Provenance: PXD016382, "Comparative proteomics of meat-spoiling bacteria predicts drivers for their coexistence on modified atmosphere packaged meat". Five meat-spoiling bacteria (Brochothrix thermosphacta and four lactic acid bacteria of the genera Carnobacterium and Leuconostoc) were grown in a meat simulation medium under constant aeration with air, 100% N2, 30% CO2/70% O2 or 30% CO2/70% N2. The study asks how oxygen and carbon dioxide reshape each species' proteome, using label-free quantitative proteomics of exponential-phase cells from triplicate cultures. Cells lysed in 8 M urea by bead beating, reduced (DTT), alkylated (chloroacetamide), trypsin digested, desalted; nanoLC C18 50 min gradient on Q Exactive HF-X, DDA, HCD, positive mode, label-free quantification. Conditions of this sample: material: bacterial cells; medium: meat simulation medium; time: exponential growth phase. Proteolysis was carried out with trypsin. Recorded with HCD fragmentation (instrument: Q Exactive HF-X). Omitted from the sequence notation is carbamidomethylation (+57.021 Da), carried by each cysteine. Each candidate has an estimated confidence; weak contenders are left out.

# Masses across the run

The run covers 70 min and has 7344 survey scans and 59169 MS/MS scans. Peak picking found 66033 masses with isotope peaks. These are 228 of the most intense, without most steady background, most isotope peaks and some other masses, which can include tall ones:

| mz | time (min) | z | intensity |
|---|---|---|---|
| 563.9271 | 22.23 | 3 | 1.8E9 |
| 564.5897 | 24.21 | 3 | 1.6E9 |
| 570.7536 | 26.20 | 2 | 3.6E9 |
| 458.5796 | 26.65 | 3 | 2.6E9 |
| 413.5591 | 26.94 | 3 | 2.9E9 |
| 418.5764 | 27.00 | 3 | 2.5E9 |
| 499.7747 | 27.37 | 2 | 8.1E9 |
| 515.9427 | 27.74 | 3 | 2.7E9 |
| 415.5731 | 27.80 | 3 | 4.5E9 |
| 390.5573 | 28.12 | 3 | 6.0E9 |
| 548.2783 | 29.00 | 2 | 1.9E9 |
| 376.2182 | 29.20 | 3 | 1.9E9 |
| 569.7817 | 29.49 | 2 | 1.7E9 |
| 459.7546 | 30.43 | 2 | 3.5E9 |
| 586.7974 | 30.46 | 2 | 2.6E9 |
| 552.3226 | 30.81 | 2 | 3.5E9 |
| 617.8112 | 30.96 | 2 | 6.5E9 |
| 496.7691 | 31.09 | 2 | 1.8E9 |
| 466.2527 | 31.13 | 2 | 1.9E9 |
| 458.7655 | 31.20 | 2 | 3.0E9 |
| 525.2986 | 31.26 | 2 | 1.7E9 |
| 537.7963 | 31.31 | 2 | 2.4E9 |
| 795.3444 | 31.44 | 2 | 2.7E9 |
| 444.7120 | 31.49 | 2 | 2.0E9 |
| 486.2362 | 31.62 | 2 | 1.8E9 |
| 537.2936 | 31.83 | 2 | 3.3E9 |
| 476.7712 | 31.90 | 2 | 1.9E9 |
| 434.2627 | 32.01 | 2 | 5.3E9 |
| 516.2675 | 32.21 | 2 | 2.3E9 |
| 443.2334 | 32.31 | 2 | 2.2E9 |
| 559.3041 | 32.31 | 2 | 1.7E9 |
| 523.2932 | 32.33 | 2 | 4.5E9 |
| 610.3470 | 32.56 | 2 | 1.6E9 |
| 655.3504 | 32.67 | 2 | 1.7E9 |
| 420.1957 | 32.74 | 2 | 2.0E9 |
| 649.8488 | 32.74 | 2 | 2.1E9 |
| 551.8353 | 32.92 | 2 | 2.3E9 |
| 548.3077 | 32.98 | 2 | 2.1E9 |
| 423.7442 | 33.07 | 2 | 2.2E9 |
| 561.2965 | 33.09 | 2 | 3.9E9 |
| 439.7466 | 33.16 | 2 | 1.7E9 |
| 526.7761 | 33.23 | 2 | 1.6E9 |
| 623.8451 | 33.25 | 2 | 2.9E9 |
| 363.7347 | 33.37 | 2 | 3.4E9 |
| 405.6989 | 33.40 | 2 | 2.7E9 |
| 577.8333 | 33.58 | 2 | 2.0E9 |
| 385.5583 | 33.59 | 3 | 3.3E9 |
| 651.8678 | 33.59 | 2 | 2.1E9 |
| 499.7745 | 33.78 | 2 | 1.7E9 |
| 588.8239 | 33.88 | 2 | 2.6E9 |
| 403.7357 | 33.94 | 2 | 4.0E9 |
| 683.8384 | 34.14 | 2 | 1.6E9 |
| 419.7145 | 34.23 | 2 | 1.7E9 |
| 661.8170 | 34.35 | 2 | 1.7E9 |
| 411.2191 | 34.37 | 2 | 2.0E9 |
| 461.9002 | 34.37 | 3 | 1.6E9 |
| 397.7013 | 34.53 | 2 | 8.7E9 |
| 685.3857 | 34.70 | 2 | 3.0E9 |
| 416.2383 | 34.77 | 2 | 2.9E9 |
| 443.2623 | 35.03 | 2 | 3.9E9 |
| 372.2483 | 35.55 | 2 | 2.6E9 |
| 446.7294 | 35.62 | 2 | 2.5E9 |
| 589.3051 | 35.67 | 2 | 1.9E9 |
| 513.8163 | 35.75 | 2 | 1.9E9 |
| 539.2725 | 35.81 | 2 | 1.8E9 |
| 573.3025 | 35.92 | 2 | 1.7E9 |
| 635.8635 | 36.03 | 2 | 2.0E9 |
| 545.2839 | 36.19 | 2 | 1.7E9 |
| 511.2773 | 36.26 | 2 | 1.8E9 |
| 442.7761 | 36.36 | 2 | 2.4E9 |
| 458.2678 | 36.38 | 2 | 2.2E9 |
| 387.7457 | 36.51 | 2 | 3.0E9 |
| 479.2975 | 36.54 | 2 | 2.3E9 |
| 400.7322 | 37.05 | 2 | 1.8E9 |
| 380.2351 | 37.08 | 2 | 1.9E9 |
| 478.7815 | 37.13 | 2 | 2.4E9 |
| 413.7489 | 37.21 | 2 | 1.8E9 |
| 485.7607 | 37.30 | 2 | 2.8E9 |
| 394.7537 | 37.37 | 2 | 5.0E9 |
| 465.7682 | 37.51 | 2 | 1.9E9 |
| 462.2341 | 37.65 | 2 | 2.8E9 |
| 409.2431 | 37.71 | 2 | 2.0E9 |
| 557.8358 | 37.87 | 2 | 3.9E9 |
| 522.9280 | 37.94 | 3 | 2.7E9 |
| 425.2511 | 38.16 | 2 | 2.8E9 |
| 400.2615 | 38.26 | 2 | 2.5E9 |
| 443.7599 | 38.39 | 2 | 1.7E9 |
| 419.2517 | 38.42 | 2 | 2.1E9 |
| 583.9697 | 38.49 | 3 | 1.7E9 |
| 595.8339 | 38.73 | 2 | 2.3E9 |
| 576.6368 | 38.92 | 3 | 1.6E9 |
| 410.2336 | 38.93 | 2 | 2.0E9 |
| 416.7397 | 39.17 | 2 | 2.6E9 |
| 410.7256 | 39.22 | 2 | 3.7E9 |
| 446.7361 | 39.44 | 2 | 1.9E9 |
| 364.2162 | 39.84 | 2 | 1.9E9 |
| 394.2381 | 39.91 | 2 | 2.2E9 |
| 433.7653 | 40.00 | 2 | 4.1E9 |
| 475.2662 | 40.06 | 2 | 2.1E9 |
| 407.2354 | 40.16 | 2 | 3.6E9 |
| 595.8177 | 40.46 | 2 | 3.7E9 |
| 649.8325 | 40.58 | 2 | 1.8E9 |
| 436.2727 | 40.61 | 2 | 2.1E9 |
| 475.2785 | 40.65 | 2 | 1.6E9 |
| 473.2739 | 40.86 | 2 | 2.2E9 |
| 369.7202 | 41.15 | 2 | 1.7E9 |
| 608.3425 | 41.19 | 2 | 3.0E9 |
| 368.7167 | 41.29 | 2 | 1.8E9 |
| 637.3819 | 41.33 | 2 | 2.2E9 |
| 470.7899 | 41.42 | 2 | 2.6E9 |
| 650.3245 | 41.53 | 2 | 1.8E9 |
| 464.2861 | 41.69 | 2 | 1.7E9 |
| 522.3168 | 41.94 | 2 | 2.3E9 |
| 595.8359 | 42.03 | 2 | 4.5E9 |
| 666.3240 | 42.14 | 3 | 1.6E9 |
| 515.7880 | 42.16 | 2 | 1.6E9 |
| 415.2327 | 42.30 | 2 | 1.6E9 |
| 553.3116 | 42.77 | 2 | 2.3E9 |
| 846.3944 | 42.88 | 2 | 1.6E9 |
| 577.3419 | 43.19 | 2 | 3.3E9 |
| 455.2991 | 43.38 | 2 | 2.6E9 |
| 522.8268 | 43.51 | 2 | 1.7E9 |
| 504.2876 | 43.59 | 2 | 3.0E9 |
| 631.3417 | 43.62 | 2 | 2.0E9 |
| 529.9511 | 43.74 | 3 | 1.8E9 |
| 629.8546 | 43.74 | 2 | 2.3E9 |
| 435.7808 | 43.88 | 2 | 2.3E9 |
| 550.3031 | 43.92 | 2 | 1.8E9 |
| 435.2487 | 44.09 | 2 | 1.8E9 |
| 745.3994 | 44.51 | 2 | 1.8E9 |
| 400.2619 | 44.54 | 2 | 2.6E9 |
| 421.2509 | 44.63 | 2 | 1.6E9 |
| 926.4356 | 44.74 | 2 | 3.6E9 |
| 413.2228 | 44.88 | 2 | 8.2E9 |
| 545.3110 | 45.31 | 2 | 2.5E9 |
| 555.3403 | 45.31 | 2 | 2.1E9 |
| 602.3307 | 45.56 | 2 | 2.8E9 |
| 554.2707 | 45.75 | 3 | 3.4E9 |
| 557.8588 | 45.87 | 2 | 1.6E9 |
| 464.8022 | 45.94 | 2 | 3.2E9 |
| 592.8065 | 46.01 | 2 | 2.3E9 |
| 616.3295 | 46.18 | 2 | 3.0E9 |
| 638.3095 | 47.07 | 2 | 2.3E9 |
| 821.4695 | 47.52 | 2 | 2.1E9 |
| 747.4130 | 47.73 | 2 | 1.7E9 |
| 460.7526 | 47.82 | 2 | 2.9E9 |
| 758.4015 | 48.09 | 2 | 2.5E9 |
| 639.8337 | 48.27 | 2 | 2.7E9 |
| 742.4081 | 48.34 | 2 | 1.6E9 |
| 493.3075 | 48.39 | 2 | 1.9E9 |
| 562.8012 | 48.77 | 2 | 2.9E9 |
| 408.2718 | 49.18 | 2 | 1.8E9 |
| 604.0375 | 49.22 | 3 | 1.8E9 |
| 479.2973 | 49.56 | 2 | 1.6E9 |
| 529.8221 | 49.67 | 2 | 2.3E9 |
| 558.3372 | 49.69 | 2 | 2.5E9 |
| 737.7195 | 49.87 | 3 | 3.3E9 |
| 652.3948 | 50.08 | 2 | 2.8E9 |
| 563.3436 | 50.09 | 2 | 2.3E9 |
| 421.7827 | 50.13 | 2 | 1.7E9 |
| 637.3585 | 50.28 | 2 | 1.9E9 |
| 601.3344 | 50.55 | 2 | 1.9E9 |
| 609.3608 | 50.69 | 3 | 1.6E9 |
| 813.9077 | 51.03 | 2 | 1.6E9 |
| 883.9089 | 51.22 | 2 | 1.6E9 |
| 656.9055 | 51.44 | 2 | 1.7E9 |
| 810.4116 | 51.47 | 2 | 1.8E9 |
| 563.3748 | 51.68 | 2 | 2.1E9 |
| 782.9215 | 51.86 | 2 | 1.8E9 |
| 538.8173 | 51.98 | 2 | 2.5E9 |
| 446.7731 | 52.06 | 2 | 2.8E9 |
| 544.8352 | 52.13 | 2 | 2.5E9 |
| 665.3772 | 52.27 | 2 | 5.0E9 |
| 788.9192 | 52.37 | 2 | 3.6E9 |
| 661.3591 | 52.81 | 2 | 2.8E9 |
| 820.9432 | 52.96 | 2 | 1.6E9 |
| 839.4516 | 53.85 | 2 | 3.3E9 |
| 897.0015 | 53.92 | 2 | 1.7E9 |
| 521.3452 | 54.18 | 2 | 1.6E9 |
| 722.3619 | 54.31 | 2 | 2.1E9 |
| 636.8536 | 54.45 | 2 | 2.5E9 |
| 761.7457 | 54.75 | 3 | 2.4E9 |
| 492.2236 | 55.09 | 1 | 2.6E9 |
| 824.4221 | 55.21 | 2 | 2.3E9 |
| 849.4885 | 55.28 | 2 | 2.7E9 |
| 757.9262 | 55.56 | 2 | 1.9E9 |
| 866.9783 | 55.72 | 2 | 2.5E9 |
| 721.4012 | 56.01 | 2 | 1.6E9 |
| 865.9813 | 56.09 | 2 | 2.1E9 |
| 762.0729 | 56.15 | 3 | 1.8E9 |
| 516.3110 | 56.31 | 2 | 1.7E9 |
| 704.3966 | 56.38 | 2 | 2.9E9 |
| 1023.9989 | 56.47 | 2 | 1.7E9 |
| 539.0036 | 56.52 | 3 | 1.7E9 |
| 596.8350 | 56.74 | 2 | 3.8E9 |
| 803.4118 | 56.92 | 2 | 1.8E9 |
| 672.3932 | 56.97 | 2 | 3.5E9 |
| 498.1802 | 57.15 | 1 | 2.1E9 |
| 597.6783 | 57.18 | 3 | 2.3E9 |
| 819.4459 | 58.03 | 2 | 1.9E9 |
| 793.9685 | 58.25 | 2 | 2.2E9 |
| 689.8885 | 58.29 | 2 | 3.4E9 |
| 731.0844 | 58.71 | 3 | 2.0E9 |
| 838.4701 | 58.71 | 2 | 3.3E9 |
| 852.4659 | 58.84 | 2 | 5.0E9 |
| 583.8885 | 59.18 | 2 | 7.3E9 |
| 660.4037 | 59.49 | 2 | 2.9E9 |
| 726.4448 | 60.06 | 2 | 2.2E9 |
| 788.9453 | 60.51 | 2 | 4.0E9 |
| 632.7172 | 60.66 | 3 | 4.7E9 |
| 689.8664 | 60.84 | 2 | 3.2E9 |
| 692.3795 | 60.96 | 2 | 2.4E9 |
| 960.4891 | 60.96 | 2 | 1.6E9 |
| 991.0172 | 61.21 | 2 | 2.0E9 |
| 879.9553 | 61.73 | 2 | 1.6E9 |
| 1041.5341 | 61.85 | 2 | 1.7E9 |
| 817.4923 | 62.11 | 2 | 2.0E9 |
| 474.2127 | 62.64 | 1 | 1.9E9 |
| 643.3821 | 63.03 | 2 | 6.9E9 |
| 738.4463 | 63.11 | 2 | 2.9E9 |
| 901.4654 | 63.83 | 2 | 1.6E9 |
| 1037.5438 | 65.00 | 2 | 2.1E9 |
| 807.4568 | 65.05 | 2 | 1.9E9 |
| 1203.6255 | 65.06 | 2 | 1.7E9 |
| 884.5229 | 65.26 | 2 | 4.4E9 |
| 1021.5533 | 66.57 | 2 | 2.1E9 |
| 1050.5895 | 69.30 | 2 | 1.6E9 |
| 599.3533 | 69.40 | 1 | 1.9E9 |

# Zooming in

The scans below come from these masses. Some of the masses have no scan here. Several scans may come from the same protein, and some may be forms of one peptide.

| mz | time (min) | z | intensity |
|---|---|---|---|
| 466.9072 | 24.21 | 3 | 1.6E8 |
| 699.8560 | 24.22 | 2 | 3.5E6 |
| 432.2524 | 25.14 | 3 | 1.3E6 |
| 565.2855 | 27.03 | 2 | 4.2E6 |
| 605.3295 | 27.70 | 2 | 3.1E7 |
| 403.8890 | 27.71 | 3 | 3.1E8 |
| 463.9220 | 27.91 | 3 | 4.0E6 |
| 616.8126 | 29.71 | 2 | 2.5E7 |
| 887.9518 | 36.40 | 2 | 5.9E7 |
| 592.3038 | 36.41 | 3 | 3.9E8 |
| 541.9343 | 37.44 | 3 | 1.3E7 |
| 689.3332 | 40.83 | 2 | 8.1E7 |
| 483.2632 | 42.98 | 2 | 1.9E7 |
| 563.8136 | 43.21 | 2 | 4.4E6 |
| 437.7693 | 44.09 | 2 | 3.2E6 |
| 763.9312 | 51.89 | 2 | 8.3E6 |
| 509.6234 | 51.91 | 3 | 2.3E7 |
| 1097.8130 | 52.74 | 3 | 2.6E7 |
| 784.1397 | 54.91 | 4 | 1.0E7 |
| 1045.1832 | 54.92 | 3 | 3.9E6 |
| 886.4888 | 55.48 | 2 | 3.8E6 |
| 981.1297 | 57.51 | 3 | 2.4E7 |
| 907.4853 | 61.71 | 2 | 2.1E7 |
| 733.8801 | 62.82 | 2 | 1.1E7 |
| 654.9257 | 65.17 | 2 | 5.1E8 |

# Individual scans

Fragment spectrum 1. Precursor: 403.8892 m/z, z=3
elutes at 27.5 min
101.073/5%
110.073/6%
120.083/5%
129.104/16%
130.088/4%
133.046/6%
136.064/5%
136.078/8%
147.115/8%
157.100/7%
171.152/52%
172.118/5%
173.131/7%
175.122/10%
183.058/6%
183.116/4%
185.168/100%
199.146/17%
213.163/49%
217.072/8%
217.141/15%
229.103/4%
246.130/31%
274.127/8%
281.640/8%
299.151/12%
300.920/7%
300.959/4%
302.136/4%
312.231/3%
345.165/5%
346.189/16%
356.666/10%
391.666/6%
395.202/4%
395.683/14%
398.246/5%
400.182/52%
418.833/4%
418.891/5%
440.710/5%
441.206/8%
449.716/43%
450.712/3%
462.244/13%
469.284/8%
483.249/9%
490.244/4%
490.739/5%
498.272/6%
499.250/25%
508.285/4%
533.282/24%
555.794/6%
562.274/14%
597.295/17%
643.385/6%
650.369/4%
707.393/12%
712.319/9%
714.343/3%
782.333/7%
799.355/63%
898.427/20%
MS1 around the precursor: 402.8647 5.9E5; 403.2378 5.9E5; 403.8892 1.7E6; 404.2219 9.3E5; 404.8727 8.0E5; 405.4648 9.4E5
Rank 1: VLVVSDNHGNR
Assignment confidence: 99%
Alternatives: none found
From: Phosphoesterase (ysnB, A0A1D2KT03)
Labelled peaks: 185.168 [a2]; 799.355 [y7]; 400.182 [y7 2+]; 171.152 [internal-VV-CO]; 213.163 [b2]; 449.716 [y8 2+]; 499.250 [y9 2+]; 898.427 [y8]; 597.295 [y5]; 199.146 [internal-VV]; 346.189 [y3]; 299.151 [y5 2+]; 356.666 [y6 2+]; 175.122 [y1]; 483.249 [y4]; 712.319 [y6]; 441.206 [y8-NH3 2+]; 782.333 [y7-NH3]; 110.073 [H immonium]; 555.794 [y10 2+]; 391.666 [y7-NH3 2+]; 490.739 [y9-NH3 2+]; 440.710 [y8-H2O 2+]; 490.244 [y9-H2O 2+]; 312.231 [b3]

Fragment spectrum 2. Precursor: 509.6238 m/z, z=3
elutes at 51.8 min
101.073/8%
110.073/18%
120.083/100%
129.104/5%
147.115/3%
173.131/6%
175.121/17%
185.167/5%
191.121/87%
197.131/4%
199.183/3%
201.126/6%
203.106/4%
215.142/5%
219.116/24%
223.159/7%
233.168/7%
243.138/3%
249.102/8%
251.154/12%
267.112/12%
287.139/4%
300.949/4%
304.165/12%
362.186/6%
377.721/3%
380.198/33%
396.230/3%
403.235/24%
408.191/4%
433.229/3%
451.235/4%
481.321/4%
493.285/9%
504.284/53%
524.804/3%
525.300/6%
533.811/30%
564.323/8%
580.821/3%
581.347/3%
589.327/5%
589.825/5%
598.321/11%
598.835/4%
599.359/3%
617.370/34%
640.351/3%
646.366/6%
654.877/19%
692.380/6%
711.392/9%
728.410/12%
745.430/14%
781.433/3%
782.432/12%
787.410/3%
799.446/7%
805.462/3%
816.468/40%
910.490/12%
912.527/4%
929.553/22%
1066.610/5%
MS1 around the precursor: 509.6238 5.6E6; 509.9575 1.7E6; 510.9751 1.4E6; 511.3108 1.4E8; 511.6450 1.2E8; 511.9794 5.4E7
Rank 1: AFIEHLAQLTVER
Assignment confidence: 99%
Alternatives: none found
From: N-acetyltransferase (CNY62_00750, A0A1D2LUK0)
Labelled peaks: 120.083 [F immonium]; 191.121 [a2]; 504.284 [y4]; 816.468 [y7]; 617.370 [y5]; 380.198 [internal-IEH]; 533.811 [y9 2+]; 219.116 [b2]; 403.235 [y3]; 929.553 [y8]; 654.877 [y11 2+]; 110.073 [H immonium]; 175.121 [y1]; 745.430 [y6]; 910.490 [b8]; 304.165 [y2]; 251.154 [internal-HL]; 728.410 [y12 2+]; 782.432 [b7]; 267.112 [internal-EH]; 711.392 [b6]; 493.285 [internal-IEHL]; 101.073 [Q immonium]; 249.102 [internal-EH-H2O]; 799.446 [y7-NH3]; 223.159 [internal-HL-CO]; 646.366 [y11-NH3 2+]; 173.131 [internal-TV-CO]; 525.300 [y9-NH3 2+]; 201.126 [internal-TV]; 362.186 [internal-IEH-H2O]; 215.142 [internal-LT]; 589.825 [y10-NH3 2+]; 589.327 [y10-H2O 2+]; 1066.610 [y9]; 197.131 [internal-LT-H2O]; 451.235 [internal-EHLA]; 287.139 [y2-NH3]; 912.527 [y8-NH3]; 243.138 [internal-IE]; 524.804 [y9-H2O 2+]; 599.359 [y5-H2O]

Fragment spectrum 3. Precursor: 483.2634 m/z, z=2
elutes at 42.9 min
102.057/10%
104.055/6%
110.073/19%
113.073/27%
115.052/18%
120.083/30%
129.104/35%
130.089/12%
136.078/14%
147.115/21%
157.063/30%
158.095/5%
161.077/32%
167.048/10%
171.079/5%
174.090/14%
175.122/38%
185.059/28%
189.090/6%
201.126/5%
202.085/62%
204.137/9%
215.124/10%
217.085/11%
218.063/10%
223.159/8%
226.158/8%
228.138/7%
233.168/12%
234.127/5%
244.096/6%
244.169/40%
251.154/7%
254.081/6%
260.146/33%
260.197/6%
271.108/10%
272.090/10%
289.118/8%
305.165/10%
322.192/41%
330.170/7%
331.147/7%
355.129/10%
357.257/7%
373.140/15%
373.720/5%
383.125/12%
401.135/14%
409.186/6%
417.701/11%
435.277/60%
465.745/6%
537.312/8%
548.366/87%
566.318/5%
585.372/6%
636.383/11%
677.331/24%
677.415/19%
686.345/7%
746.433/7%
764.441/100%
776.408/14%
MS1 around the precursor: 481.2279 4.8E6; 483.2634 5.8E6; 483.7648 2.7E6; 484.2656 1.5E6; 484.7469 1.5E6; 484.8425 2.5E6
Rank 1: SNSELIFR
Assignment confidence: 99%
Alternatives: none found
From: N-acetyltransferase (CNY62_00750, A0A1D2LUK0)
Labelled peaks: 764.441 [y6]; 548.366 [y4]; 202.085 [b2]; 435.277 [y3]; 322.192 [y2]; 175.122 [y1]; 120.083 [F immonium]; 185.059 [b2-NH3]; 174.090 [a2]; 401.135 [b4-NH3]; 217.085 [internal-SE]; 305.165 [y2-NH3]; 272.090 [b3-NH3]; 102.057 [E immonium]; 271.108 [b3-H2O]; 289.118 [b3]; 746.433 [y6-H2O]; 330.170 [internal-SEL]; 189.090 [internal-SE-CO]; 158.095 [y1-NH3]; 373.720 [y6-H2O 2+]

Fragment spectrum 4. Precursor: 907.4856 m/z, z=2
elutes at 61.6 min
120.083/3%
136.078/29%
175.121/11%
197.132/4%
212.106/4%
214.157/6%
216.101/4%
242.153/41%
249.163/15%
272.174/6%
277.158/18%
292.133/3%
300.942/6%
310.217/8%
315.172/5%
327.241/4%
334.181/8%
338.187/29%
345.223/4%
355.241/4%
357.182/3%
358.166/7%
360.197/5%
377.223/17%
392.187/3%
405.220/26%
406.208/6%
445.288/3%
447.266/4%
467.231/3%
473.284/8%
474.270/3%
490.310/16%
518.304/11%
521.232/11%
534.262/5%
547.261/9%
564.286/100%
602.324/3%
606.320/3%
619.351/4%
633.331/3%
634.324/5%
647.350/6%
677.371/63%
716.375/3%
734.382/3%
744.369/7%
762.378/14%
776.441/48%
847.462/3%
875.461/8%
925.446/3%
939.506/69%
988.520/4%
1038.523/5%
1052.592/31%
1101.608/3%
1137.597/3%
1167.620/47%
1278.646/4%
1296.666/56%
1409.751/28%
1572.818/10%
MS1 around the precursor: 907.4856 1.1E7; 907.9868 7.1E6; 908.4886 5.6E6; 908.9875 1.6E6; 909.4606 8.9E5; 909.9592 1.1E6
Rank 1: AGIYLEDLYVLPEYR
Assignment confidence: 99%
Alternatives: none found
From: N-acetyltransferase (CNY62_00750, A0A1D2LUK0)
Labelled peaks: 564.286 [y4]; 939.506 [y7]; 677.371 [y5]; 1296.666 [y10]; 776.441 [y6]; 1167.620 [y9]; 242.153 [b3]; 1052.592 [y8]; 136.078 [Y immonium]; 338.187 [y2]; 1409.751 [y11]; 405.220 [b4]; 277.158 [internal-IY]; 377.223 [a4]; 490.310 [a5]; 249.163 [internal-IY-CO]; 762.378 [b7]; 175.121 [y1]; 521.232 [internal-YLED]; 518.304 [b5]; 1572.818 [y12]; 547.261 [y4-NH3]; 473.284 [internal-YVLP]; 310.217 [internal-VLP]; 875.461 [b8]; 334.181 [internal-GIY]; 358.166 [internal-LED]; 744.369 [b7-H2O]; 647.350 [b6]; 214.157 [a3]; 1038.523 [b9]; 619.351 [a6]; 1278.646 [y10-H2O]; 447.266 [internal-GIYL]; 1137.597 [b10]; 734.382 [a7]; 847.462 [a8]; 467.231 [y3]; 392.187 [internal-DLY]

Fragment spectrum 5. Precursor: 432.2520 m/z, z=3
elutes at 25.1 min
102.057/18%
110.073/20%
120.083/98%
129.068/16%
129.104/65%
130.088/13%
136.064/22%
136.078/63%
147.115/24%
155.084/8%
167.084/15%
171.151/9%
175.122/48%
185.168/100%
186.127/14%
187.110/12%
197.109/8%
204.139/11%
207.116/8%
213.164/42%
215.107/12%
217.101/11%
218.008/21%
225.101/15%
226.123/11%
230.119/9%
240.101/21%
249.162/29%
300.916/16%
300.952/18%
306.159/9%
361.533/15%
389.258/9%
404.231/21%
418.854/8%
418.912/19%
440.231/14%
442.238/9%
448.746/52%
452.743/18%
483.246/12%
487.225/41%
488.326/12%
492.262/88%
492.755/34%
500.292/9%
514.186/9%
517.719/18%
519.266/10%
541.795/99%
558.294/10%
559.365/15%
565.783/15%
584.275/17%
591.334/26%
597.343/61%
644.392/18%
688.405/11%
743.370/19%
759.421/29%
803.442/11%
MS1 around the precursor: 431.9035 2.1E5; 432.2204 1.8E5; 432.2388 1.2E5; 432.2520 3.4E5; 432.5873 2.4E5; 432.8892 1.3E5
Rank 1: LVVSHDNNLKR
Assignment confidence: 99%
Alternatives: none found
From: GP-PDE domain-containing protein (CNY62_10910, A0A291C0D9)
Labelled peaks: 185.168 [a2]; 541.795 [y9 2+]; 492.262 [y8 2+]; 448.746 [y7 2+]; 175.122 [y1]; 213.164 [b2]; 759.421 [y6]; 591.334 [y10 2+]; 110.073 [H immonium]; 644.392 [y5]; 361.533 [y9 3+]; 440.231 [y7-NH3 2+]

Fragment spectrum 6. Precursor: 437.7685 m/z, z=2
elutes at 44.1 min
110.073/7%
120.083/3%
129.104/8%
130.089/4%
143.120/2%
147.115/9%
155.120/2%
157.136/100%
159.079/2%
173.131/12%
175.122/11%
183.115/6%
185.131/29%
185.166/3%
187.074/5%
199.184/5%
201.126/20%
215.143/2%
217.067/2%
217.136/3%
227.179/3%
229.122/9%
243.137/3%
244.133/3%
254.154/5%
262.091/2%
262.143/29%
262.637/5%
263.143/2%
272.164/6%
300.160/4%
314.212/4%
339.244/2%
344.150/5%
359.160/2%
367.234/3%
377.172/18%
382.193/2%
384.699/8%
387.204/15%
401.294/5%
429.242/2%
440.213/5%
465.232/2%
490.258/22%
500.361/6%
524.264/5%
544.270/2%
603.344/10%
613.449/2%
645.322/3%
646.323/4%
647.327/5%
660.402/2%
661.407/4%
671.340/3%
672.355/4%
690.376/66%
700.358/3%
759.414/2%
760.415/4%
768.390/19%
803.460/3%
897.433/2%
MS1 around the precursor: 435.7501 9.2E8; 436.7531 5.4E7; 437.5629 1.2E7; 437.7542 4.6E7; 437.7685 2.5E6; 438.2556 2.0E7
Rank 1: M[+15.9949]NLVILR
Assignment confidence: 90%
Alternatives: none found
From: Phosphoesterase (ysnB, A0A1D2KT03)
Labelled peaks: 175.122 [y1]; 500.361 [y4]; 401.294 [y3]; 613.449 [y5]; 262.091 [b2]

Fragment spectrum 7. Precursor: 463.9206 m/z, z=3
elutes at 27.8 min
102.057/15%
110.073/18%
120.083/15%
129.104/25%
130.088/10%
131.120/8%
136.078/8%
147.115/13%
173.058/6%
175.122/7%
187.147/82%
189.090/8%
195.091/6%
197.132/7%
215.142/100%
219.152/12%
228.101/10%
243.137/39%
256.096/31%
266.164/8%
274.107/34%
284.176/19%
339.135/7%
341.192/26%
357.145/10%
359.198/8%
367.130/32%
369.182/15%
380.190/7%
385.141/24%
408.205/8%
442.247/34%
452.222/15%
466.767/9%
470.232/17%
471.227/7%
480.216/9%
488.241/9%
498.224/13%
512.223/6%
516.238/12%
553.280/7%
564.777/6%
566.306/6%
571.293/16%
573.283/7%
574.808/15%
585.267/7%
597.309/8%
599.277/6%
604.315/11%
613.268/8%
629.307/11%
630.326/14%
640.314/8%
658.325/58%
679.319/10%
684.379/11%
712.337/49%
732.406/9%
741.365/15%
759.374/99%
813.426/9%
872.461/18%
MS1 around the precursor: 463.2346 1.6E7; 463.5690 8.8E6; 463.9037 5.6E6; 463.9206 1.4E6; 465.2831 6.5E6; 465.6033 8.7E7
Rank 1: IQTDSLKEQTAR
Assignment confidence: 90%
Alternatives: none found
From: General stress protein (CNY62_10235, A0A1D2JXD2)
Labelled peaks: 574.808 [y10 2+]; 102.057 [E immonium]; 630.326 [y11-NH3 2+]; 604.315 [y5]; 466.767 [y8 2+]; 732.406 [y6]; 175.122 [y1]

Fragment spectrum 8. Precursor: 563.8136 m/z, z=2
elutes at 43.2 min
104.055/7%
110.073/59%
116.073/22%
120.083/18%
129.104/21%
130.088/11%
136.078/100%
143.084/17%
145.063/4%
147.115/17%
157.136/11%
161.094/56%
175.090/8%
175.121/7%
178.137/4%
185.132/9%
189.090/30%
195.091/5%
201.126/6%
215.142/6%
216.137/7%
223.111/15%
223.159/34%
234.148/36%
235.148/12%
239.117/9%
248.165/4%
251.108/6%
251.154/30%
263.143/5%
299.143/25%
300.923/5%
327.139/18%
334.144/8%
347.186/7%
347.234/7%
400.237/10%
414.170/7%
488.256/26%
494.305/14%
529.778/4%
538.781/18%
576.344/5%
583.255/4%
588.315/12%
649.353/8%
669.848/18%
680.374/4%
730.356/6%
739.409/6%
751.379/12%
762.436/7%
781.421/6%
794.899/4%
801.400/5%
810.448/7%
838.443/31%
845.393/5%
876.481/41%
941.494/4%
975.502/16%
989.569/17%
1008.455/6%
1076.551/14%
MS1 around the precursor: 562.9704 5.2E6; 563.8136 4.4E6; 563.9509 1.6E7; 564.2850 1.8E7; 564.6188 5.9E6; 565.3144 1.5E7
Rank 1: LAMAYTLNTK selected as M+1
Assignment confidence: 90%
Alternatives: none found
From: GP-PDE domain-containing protein (CNY62_10910, A0A291C0D9)
Labelled peaks: 136.078 [Y immonium]; 129.104 [y1-H2O]; 147.115 [y1]; 130.088 [y1-NH3]; 157.136 [a2]; 185.132 [b2]; 810.448 [y7]; 104.055 [M immonium]; 739.409 [y6]; 576.344 [y5]; 941.494 [y8]; 248.165 [y2]

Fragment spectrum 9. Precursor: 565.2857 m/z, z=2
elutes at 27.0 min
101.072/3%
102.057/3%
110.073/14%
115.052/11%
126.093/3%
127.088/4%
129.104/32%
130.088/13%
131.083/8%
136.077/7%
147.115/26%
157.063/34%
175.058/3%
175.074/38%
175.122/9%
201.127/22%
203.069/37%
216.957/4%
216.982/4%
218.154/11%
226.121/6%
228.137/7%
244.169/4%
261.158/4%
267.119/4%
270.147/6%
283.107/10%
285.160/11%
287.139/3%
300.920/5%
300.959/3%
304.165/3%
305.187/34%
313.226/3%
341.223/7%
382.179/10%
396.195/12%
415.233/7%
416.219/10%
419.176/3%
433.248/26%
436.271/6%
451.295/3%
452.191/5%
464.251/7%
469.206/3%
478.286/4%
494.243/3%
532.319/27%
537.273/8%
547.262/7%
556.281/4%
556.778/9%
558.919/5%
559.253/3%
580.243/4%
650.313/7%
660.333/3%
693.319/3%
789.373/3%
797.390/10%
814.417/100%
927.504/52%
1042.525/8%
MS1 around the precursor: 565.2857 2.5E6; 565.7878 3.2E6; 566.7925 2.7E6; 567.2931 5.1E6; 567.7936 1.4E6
Rank 1: SDIN[-17.0265]GQVQSAK
Assignment confidence: 45%
Alternatives: SDINGQ[-17.0265]VQSAK (30%)
Positional isomers that this scan does not fully resolve.
From: General stress protein (CNY62_10235, A0A1D2JXD2), if the peptide is right
Labelled peaks, assuming the first: 814.417 [y8]; 927.504 [y9]; 175.074 [a2]; 203.069 [b2]; 305.187 [y3]; 129.104 [y1-H2O]; 532.319 [y5]; 433.248 [y4]; 147.115 [y1]; 201.127 [y2-NH3]; 130.088 [y1-NH3]; 396.195 [internal-IN[-17.0265]GQ]; 285.160 [internal-GQV]; 218.154 [y2]; 416.219 [y4-NH3]; 382.179 [internal-N[-17.0265]GQV]; 283.107 [internal-N[-17.0265]GQ]; 797.390 [y8-NH3]; 556.778 [precursor-NH3 2+]; 1042.525 [y10]; 464.251 [y9 2+]; 415.233 [y4-H2O]; 228.137 [internal-QV]; 556.281 [precursor-H2O 2+]; 580.243 [b6-H2O]; 101.072 [Q immonium]; 287.139 [internal-QSA]

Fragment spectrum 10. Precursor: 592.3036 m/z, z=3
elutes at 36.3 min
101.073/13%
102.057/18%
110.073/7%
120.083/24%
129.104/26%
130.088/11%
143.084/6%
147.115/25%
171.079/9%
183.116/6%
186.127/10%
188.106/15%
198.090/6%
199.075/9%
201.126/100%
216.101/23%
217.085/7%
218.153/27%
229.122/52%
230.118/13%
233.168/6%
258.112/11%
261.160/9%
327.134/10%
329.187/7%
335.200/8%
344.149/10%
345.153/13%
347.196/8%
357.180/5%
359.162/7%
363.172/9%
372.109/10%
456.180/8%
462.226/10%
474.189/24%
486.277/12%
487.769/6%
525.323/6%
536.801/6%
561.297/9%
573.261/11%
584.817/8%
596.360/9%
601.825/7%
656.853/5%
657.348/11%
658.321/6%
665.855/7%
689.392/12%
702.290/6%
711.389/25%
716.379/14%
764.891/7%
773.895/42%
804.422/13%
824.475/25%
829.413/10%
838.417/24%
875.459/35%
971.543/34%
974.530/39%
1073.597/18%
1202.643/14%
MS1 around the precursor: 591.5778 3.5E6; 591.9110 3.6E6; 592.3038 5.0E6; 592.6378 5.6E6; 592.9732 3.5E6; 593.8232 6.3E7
Rank 1: VEDTQEVVADKVDEAK
Assignment confidence: 99%
Alternatives: none found
From: General stress protein (CNY62_10235, A0A1D2JXD2)
Labelled peaks: 201.126 [a2]; 229.122 [b2]; 773.895 [y14 2+]; 974.530 [y9]; 875.459 [y8]; 218.153 [y2]; 129.104 [y1-H2O]; 147.115 [y1]; 838.417 [y15 2+]; 474.189 [internal-EDTQ]; 1073.597 [y10]; 102.057 [E immonium]; 716.379 [y13 2+]; 1202.643 [y11]; 804.422 [y7]; 230.118 [internal-TQ]; 101.073 [Q immonium]; 689.392 [y6]; 573.261 [b5]; 657.348 [b12 2+]; 130.088 [y1-NH3]; 258.112 [internal-QE]; 829.413 [y15-H2O 2+]; 344.149 [b3]; 462.226 [y4]; 561.297 [y5]; 199.075 [internal-DT-H2O]; 347.196 [y3]; 329.187 [y3-H2O]; 601.825 [y11 2+]; 217.085 [internal-DT]; 665.855 [y12 2+]; 359.162 [internal-TQE]; 764.891 [y14-H2O 2+]; 487.769 [y9 2+]; 656.853 [y12-H2O 2+]; 357.180 [internal-QEV]

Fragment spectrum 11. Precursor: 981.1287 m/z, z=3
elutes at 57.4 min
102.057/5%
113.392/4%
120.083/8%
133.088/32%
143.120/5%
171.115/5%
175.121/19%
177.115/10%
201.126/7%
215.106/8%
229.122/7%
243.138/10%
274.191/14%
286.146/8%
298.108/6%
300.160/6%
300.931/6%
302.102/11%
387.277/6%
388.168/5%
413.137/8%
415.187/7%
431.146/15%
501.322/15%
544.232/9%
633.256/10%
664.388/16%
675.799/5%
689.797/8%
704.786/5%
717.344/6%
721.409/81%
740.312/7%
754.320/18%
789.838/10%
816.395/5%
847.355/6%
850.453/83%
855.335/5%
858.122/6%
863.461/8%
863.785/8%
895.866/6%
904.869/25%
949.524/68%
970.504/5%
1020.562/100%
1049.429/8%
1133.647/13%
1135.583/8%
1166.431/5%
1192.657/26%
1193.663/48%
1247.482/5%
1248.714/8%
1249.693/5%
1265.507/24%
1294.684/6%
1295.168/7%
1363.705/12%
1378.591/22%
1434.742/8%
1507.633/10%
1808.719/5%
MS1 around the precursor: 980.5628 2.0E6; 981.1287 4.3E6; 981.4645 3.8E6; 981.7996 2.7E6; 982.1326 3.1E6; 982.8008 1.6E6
Rank 1: VDAFFHCGDSELEADDIAVEGYNIVR
Assignment confidence: 99%
Alternatives: none found
From: Phosphoesterase (ysnB, A0A1D2KT03)
Labelled peaks: 1020.562 [y9]; 850.453 [y7]; 721.409 [y6]; 949.524 [y8]; 904.869 [b16 2+]; 1265.507 [b11]; 1378.591 [b12]; 175.121 [y1]; 754.320 [b13 2+]; 664.388 [y5]; 501.322 [y4]; 431.146 [internal-EADD]; 274.191 [y2]; 1133.647 [y10]; 1363.705 [y12]; 302.102 [internal-ADD]; 633.256 [b11 2+]; 1507.633 [b13]; 243.138 [internal-EL]; 789.838 [b14 2+]; 215.106 [b2]; 689.797 [b12 2+]; 1049.429 [b9]; 120.083 [F immonium]; 286.146 [b3]; 1434.742 [y13]; 201.126 [internal-DI-CO]; 415.187 [internal-ADDI]; 229.122 [internal-DI]; 300.160 [internal-DIA]; 895.866 [b16-H2O 2+]; 387.277 [y3]; 847.355 [b15 2+]; 717.344 [b6]; 1808.719 [b16]; 102.057 [E immonium]; 143.120 [internal-AV-CO]; 171.115 [internal-AV]

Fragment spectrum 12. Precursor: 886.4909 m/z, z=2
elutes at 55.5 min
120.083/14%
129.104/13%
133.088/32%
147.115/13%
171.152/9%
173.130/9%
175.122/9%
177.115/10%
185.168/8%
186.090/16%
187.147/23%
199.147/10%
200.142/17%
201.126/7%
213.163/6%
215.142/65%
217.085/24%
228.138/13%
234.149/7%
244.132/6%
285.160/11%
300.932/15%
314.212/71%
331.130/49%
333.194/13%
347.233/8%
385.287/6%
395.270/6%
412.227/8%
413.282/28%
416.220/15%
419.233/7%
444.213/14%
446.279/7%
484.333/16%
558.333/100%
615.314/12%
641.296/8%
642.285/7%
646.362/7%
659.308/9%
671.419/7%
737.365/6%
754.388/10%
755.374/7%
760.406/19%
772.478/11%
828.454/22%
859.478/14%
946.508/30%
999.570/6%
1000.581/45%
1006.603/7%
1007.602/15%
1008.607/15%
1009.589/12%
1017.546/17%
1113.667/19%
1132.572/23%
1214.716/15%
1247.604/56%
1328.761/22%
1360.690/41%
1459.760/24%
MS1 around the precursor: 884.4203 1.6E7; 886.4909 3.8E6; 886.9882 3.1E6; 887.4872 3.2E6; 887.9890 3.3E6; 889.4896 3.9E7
Rank 1: SENINTIIDTIPTNVK
Assignment confidence: 99%
Alternatives: none found
From: GP-PDE domain-containing protein (CNY62_10910, A0A291C0D9)
Labelled peaks: 558.333 [y5]; 331.130 [b3]; 1000.581 [y9]; 217.085 [b2]; 1328.761 [y12]; 1113.667 [y10]; 1214.716 [y11]; 416.220 [a4]; 444.213 [b4]; 129.104 [y1-H2O]; 147.115 [y1]; 754.388 [b7-H2O]; 659.308 [b6]; 641.296 [b6-H2O]; 412.227 [internal-PTNV]; 755.374 [b7-NH3]; 671.419 [y6]; 642.285 [b6-NH3]
Apparently also in the isolation window: TLVVIDDASVNAEISAR/2 at m/z 886.98, with 175.122 [y1]; 215.142 [b2]; 314.212 [b3]; 333.194 [y3]; 413.282 [b4]; 446.279 [y4]; 646.362 [y6]; 760.406 [y7]; 859.478 [y8]; 946.508 [y9]; 1017.546 [y10]; 1132.572 [y11]; 1247.604 [y12]; 1360.690 [y13]; 1459.760 [y14]

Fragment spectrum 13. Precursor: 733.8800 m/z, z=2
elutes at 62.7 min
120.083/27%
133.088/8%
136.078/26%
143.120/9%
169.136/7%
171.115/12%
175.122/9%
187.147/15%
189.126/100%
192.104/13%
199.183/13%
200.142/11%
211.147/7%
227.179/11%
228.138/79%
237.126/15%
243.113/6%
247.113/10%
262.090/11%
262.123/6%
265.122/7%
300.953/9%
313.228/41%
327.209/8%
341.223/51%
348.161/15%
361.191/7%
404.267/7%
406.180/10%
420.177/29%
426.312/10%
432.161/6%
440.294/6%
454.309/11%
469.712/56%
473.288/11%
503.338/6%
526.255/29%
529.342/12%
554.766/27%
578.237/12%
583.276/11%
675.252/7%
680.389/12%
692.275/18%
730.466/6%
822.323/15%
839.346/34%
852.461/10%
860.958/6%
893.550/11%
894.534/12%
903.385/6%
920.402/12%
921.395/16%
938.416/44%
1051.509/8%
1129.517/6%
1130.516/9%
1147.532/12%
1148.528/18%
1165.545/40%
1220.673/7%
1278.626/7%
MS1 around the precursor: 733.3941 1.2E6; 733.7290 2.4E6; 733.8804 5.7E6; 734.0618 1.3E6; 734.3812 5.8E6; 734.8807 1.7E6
Rank 1: CTSTQNFVLGGLIG
Assignment confidence: 90%
Alternatives: none found
From: General stress protein (CNY62_10235, A0A1D2JXD2)
Labelled peaks: 189.126 [y2]; 228.138 [internal-LGG]; 341.223 [y4-H2O]; 938.416 [b8]; 1165.545 [b11]; 839.346 [b7]; 120.083 [F immonium]; 1148.528 [b11-NH3]; 692.275 [b6]; 921.395 [b8-NH3]; 822.323 [b7-NH3]; 578.237 [b5]; 920.402 [b8-H2O]; 171.115 [y2-H2O]; 529.342 [y6]; 1147.532 [b11-H2O]; 262.090 [b2]; 327.209 [internal-VLGG]; 1051.509 [b9]; 361.191 [internal-NFV]; 1278.626 [b12]; 675.252 [b6-NH3]; 432.161 [b4-H2O]

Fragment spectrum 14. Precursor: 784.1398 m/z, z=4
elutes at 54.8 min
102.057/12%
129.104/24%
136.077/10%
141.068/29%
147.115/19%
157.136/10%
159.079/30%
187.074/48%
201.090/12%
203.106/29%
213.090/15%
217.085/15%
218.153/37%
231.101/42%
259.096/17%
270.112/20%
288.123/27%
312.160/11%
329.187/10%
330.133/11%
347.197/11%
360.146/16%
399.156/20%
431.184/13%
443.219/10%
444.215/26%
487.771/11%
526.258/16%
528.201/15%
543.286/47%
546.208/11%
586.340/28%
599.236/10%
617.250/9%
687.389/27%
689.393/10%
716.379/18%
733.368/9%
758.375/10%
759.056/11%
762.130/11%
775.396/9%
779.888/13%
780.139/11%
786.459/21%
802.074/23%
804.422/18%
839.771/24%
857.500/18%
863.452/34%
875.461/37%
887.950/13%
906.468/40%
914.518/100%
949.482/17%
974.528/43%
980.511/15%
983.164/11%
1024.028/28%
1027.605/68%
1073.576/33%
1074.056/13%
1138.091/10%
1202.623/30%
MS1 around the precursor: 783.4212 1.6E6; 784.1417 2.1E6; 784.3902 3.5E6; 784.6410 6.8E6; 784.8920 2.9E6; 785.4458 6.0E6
Relative to scan 10, the neutral mass is about 1358.64 Da heavier. Recurring here: scan 10's y2, y3, y6, y7, y8, y9, y9 2+ and y13 2+.
Rank 1: ADTEEAIEEVSGKVEDTQEVVADKVDEAK
Assignment confidence: 99%
Alternatives: none found
From: General stress protein (CNY62_10235, A0A1D2JXD2)
Labelled peaks: 187.074 [b2]; 543.286 [y5-H2O]; 974.528 [y9]; 231.101 [internal-TE]; 906.468 [y25 3+]; 218.153 [y2]; 875.461 [y8]; 863.452 [y24 3+]; 159.079 [a2]; 203.106 [internal-TE-CO]; 1024.028 [y19 2+]; 288.123 [b3]; 444.215 [y4-H2O]; 129.104 [y1-H2O]; 839.771 [y23 3+]; 802.074 [y22 3+]; 270.112 [b3-H2O]; 399.156 [b4-H2O]; 147.115 [y1]; 716.379 [y13 2+]; 804.422 [y7]; 949.482 [y26 3+]; 259.096 [internal-EE]; 360.146 [internal-TEE]; 213.090 [internal-TE-H2O]; 528.201 [b5-H2O]; 217.085 [internal-DT]; 980.511 [y18 2+]; 779.888 [precursor-NH3 4+]; 431.184 [internal-TEEA]; 887.950 [y16 2+]; 102.057 [E immonium]; 201.090 [internal-EA]; 780.139 [precursor-NH3 4+ M+1]; 546.208 [b5]; 347.197 [y3]; 759.056 [y21 3+]; 983.164 [y27 3+]; 487.771 [y9 2+]; 330.133 [internal-EEA]; 443.219 [internal-EEAI]; 329.187 [y3-H2O]; 689.393 [y6]; 1138.091 [y21 2+]; 599.236 [b6-H2O]; 617.250 [b6]

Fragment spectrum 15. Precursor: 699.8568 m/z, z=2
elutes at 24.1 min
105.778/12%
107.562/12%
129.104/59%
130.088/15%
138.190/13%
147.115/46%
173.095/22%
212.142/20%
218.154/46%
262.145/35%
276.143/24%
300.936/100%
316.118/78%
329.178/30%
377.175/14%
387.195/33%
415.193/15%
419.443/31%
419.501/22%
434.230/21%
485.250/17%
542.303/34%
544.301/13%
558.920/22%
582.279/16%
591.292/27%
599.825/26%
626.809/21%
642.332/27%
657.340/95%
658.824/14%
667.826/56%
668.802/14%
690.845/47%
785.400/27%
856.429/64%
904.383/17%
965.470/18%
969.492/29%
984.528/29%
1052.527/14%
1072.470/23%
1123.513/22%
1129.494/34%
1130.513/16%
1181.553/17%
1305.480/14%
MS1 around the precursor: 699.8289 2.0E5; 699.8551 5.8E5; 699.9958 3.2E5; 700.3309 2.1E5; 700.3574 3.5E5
Rank 1: AEDVKDVAHSEAK
Assignment confidence: 99%
Alternatives: none found
From: General stress protein (CNY62_10235, A0A1D2JXD2)
Labelled peaks: 316.118 [b3]; 856.429 [y8]; 129.104 [y1-H2O]; 690.845 [precursor-H2O 2+]; 147.115 [y1]; 218.154 [y2]; 542.303 [y10 2+]; 387.195 [a4]; 984.528 [y9]; 642.332 [y6]; 591.292 [b11 2+]; 173.095 [a2]; 626.809 [b12 2+]; 434.230 [y4]; 1181.553 [b11]; 582.279 [b11-H2O 2+]; 130.088 [y1-NH3]; 415.193 [b4]; 1052.527 [b10]

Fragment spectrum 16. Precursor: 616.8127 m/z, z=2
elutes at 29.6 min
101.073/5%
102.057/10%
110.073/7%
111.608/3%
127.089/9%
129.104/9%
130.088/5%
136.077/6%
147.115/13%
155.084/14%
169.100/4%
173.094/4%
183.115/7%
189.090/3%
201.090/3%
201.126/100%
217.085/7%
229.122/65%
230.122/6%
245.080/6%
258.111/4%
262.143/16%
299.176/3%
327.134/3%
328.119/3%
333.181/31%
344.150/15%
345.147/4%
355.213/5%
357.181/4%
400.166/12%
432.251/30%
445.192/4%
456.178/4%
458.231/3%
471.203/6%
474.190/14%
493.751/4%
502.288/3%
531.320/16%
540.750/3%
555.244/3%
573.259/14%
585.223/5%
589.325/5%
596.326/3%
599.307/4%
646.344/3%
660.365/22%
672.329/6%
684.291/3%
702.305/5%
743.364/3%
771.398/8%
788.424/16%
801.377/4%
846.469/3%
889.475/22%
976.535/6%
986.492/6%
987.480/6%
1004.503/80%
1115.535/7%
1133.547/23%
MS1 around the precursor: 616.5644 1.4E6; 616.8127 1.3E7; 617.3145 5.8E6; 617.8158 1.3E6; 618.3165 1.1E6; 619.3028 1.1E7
Against scan 10, the neutral mass is about 542.28 Da lighter. Recurring here: scan 10's b2, b3, b5 and y1. Shifted by that mass: scan 10's y7 to 262.143 (y2 here), y8 to 333.181 (y3 here), y9 to 432.251 (y4 here), y10 to 531.320 (y5 here), y11 to 660.365 (y6 here).
Rank 1: VEDTQEVVADK
Assignment confidence: 99%
Alternatives: none found
From: General stress protein (CNY62_10235, A0A1D2JXD2)
Labelled peaks: 201.126 [a2]; 1004.503 [y9]; 229.122 [b2]; 333.181 [y3]; 432.251 [y4]; 1133.547 [y10]; 889.475 [y8]; 660.365 [y6]; 531.320 [y5]; 262.143 [y2]; 788.424 [y7]; 344.150 [b3]; 474.190 [internal-EDTQ]; 573.259 [b5]; 147.115 [y1]; 102.057 [E immonium]; 129.104 [y1-H2O]; 771.398 [y7-NH3]; 217.085 [internal-DT]; 1115.535 [y10-H2O]; 986.492 [y9-H2O]; 987.480 [y9-NH3]; 245.080 [internal-ED]; 702.305 [b6]; 130.088 [y1-NH3]; 101.073 [Q immonium]; 493.751 [y9-H2O 2+]; 357.181 [internal-QEV]; 801.377 [b7]; 258.111 [internal-QE]; 345.147 [internal-DTQ]; 327.134 [internal-DTQ-H2O]; 684.291 [b6-H2O]; 555.244 [b5-H2O]; 458.231 [internal-TQEV]; 189.090 [internal-DT-CO]

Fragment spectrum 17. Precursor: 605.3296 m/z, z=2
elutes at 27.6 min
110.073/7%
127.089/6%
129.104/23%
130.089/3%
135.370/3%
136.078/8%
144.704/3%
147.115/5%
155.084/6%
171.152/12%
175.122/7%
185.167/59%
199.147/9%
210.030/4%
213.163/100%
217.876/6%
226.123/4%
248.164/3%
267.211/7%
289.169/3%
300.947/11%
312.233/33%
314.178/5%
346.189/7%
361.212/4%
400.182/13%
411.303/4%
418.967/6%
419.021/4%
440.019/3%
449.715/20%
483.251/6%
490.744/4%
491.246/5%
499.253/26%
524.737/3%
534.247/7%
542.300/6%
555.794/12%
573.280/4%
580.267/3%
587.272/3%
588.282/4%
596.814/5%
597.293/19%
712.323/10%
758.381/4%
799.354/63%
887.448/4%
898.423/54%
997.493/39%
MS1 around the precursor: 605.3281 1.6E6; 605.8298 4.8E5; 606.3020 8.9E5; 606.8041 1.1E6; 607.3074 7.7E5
Same neutral mass as scan 1, at another charge and at about the same time. The peaks in common include scan 1's y5, y6, y7, y7 2+, y8, y8 2+, y9 2+ and y10 2+.
Rank 1: VLVVSDNHGNR
Assignment confidence: 99%
Alternatives: none found
From: Phosphoesterase (ysnB, A0A1D2KT03)
Labelled peaks: 213.163 [b2]; 799.354 [y7]; 185.167 [a2]; 898.423 [y8]; 997.493 [y9]; 312.233 [b3]; 499.253 [y9 2+]; 449.715 [y8 2+]; 597.293 [y5]; 400.182 [y7 2+]; 555.794 [y10 2+]; 171.152 [internal-VV-CO]; 712.323 [y6]; 199.147 [internal-VV]; 110.073 [H immonium]; 175.122 [y1]; 346.189 [y3]; 483.251 [y4]; 596.814 [precursor-NH3 2+]; 411.303 [b4]; 490.744 [y9-NH3 2+]; 580.267 [y5-NH3]; 289.169 [y2]

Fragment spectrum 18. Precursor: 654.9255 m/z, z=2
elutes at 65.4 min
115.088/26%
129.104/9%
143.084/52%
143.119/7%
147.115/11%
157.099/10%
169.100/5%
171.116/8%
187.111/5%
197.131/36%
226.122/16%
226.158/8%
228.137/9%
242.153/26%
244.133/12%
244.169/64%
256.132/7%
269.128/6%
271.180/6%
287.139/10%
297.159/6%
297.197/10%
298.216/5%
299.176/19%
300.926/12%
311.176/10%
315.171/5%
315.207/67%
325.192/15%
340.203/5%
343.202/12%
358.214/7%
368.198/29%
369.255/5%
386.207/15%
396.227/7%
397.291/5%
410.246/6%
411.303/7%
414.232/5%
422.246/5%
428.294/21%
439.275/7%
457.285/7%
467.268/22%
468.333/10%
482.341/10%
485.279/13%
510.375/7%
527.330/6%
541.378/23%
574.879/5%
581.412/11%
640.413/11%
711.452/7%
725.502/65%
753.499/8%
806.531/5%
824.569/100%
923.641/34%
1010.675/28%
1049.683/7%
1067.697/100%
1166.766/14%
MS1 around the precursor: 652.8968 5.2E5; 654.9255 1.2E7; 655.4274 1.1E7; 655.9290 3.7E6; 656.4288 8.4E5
Rank 1: AAVGSVVALLLAPK
Assignment confidence: 99%
Alternatives: none found
From: General stress protein (CNY62_10235, A0A1D2JXD2)
Labelled peaks: 1067.697 [y11]; 824.569 [y8]; 315.207 [y3]; 725.502 [y7]; 244.169 [y2]; 143.084 [b2]; 923.641 [y9]; 368.198 [b5-H2O]; 1010.675 [y10]; 115.088 [a2]; 242.153 [b3]; 541.378 [y5]; 467.268 [b6-H2O]; 428.294 [y4]; 299.176 [b4]; 226.122 [internal-VGS-H2O]; 386.207 [b5]; 1166.766 [y12]; 485.279 [b6]; 343.202 [internal-VGSV]; 244.133 [internal-VGS]; 147.115 [y1]; 297.197 [y3-H2O]; 157.099 [internal-VG]; 228.137 [internal-AVG]; 129.104 [y1-H2O]; 171.116 [internal-AV]; 226.158 [y2-H2O]; 1049.683 [y11-H2O]; 358.214 [a5]; 457.285 [a6]; 411.303 [internal-ALLL]; 143.119 [internal-AV-CO]; 271.180 [a4]; 574.879 [y12-H2O 2+]; 315.171 [internal-AVGS]; 169.100 [internal-AP]; 298.216 [internal-ALL]; 187.111 [internal-SV]

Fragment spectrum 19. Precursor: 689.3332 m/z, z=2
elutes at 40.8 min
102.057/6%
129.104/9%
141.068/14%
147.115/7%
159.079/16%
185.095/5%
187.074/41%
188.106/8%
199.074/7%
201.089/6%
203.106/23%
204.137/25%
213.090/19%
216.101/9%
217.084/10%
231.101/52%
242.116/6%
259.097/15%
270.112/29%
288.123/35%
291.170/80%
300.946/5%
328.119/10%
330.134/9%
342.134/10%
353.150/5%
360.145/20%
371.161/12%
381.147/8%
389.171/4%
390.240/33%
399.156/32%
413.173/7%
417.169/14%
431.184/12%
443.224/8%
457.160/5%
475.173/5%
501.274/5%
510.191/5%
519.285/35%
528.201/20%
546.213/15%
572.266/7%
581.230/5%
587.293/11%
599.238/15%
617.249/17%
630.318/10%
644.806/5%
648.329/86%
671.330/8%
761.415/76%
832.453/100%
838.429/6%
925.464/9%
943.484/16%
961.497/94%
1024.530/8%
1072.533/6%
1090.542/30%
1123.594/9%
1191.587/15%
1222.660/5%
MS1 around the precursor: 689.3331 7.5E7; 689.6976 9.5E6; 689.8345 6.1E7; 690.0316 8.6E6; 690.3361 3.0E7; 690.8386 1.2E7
Relative to scan 14, the neutral mass is about 1755.88 Da lighter. Recurring here: that scan's b2, b3, b5, b6 and y1.
Rank 1: ADTEEAIEEVSGK
Assignment confidence: 99%
Alternatives: none found
From: General stress protein (CNY62_10235, A0A1D2JXD2)
Labelled peaks: 832.453 [y8]; 961.497 [y9]; 648.329 [y6]; 291.170 [y3]; 761.415 [y7]; 231.101 [internal-TE]; 187.074 [b2]; 288.123 [b3]; 519.285 [y5]; 390.240 [y4]; 399.156 [b4-H2O]; 1090.542 [y10]; 270.112 [b3-H2O]; 204.137 [y2]; 203.106 [internal-TE-CO]; 528.201 [b5-H2O]; 360.145 [internal-TEE]; 213.090 [internal-TE-H2O]; 617.249 [b6]; 159.079 [a2]; 943.484 [y9-H2O]; 599.238 [b6-H2O]; 259.097 [internal-EE]; 1191.587 [y11]; 546.213 [b5]; 417.169 [b4]; 431.184 [internal-TEEA]; 587.293 [y11-H2O 2+]; 217.084 [internal-DT]; 630.318 [y6-H2O]; 342.134 [internal-TEE-H2O]; 330.134 [internal-EEA]; 129.104 [y1-H2O]; 199.074 [internal-DT-H2O]; 147.115 [y1]; 1072.533 [y10-H2O]; 102.057 [E immonium]; 201.089 [internal-EA]; 501.274 [y5-H2O]; 475.173 [internal-DTEE]; 644.806 [y12-H2O 2+]; 389.171 [a4]

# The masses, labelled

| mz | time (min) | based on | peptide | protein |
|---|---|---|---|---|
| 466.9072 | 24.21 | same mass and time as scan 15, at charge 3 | AEDVKDVAHSEAK | General stress protein (A0A1D2JXD2) |
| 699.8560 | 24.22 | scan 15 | AEDVKDVAHSEAK | General stress protein (A0A1D2JXD2) |
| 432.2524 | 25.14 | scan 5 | LVVSHDNNLKR | GP-PDE domain-containing protein (A0A291C0D9) |
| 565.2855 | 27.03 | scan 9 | SDIN[-17.0265]GQVQSAK (only a guess) | General stress protein (A0A1D2JXD2), if the peptide is right |
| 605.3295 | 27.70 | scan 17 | VLVVSDNHGNR | ysnB |
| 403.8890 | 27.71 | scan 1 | VLVVSDNHGNR | ysnB |
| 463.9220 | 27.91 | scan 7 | IQTDSLKEQTAR | General stress protein (A0A1D2JXD2) |
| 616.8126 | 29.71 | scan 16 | VEDTQEVVADK | General stress protein (A0A1D2JXD2) |
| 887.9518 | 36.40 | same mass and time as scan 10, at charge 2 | VEDTQEVVADKVDEAK | General stress protein (A0A1D2JXD2) |
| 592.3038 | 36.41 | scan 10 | VEDTQEVVADKVDEAK | General stress protein (A0A1D2JXD2) |
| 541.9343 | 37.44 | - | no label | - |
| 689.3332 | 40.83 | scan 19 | ADTEEAIEEVSGK | General stress protein (A0A1D2JXD2) |
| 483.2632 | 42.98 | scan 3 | SNSELIFR | N-acetyltransferase (A0A1D2LUK0) |
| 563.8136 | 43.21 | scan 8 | LAMAYTLNTK selected as M+1 | GP-PDE domain-containing protein (A0A291C0D9) |
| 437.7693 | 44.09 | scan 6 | M[+15.9949]NLVILR | ysnB |
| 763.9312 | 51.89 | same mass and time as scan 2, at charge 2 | AFIEHLAQLTVER | N-acetyltransferase (A0A1D2LUK0) |
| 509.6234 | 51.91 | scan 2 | AFIEHLAQLTVER | N-acetyltransferase (A0A1D2LUK0) |
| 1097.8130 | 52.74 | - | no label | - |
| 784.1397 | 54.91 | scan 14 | ADTEEAIEEVSGKVEDTQEVVADKVDEAK | General stress protein (A0A1D2JXD2) |
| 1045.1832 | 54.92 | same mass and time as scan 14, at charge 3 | ADTEEAIEEVSGKVEDTQEVVADKVDEAK | General stress protein (A0A1D2JXD2) |
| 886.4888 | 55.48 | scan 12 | SENINTIIDTIPTNVK | GP-PDE domain-containing protein (A0A291C0D9) |
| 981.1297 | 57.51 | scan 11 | VDAFFHCGDSELEADDIAVEGYNIVR | ysnB |
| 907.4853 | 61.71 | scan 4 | AGIYLEDLYVLPEYR | N-acetyltransferase (A0A1D2LUK0) |
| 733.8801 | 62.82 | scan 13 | CTSTQNFVLGGLIG | General stress protein (A0A1D2JXD2) |
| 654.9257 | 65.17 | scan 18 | AAVGSVVALLLAPK | General stress protein (A0A1D2JXD2) |

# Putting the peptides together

- Scans 1, 6, 11 and 17: 3 peptides of Phosphoesterase (ysnB, A0A1D2KT03). These scans cover residues 3-13, 27-52 and 86-92 of its 169 residues.
- Scans 2, 3 and 4: 3 peptides of N-acetyltransferase (CNY62_00750, A0A1D2LUK0). These scans cover residues 2-9, 81-95 and 102-114 of its 165 residues.
- Scans 5, 8 and 12: 3 peptides of GP-PDE domain-containing protein (CNY62_10910, A0A291C0D9). These scans cover residues 157-167, 272-287 and 310-319 of its 346 residues.
- Scans 7, 10, 13, 14, 15, 16, 18 and 19: 8 peptides of General stress protein (CNY62_10235, A0A1D2JXD2). These scans cover residues 6-33, 73-84, 109-137 and 165-177 of its 196 residues. Scan 9 may belong here too.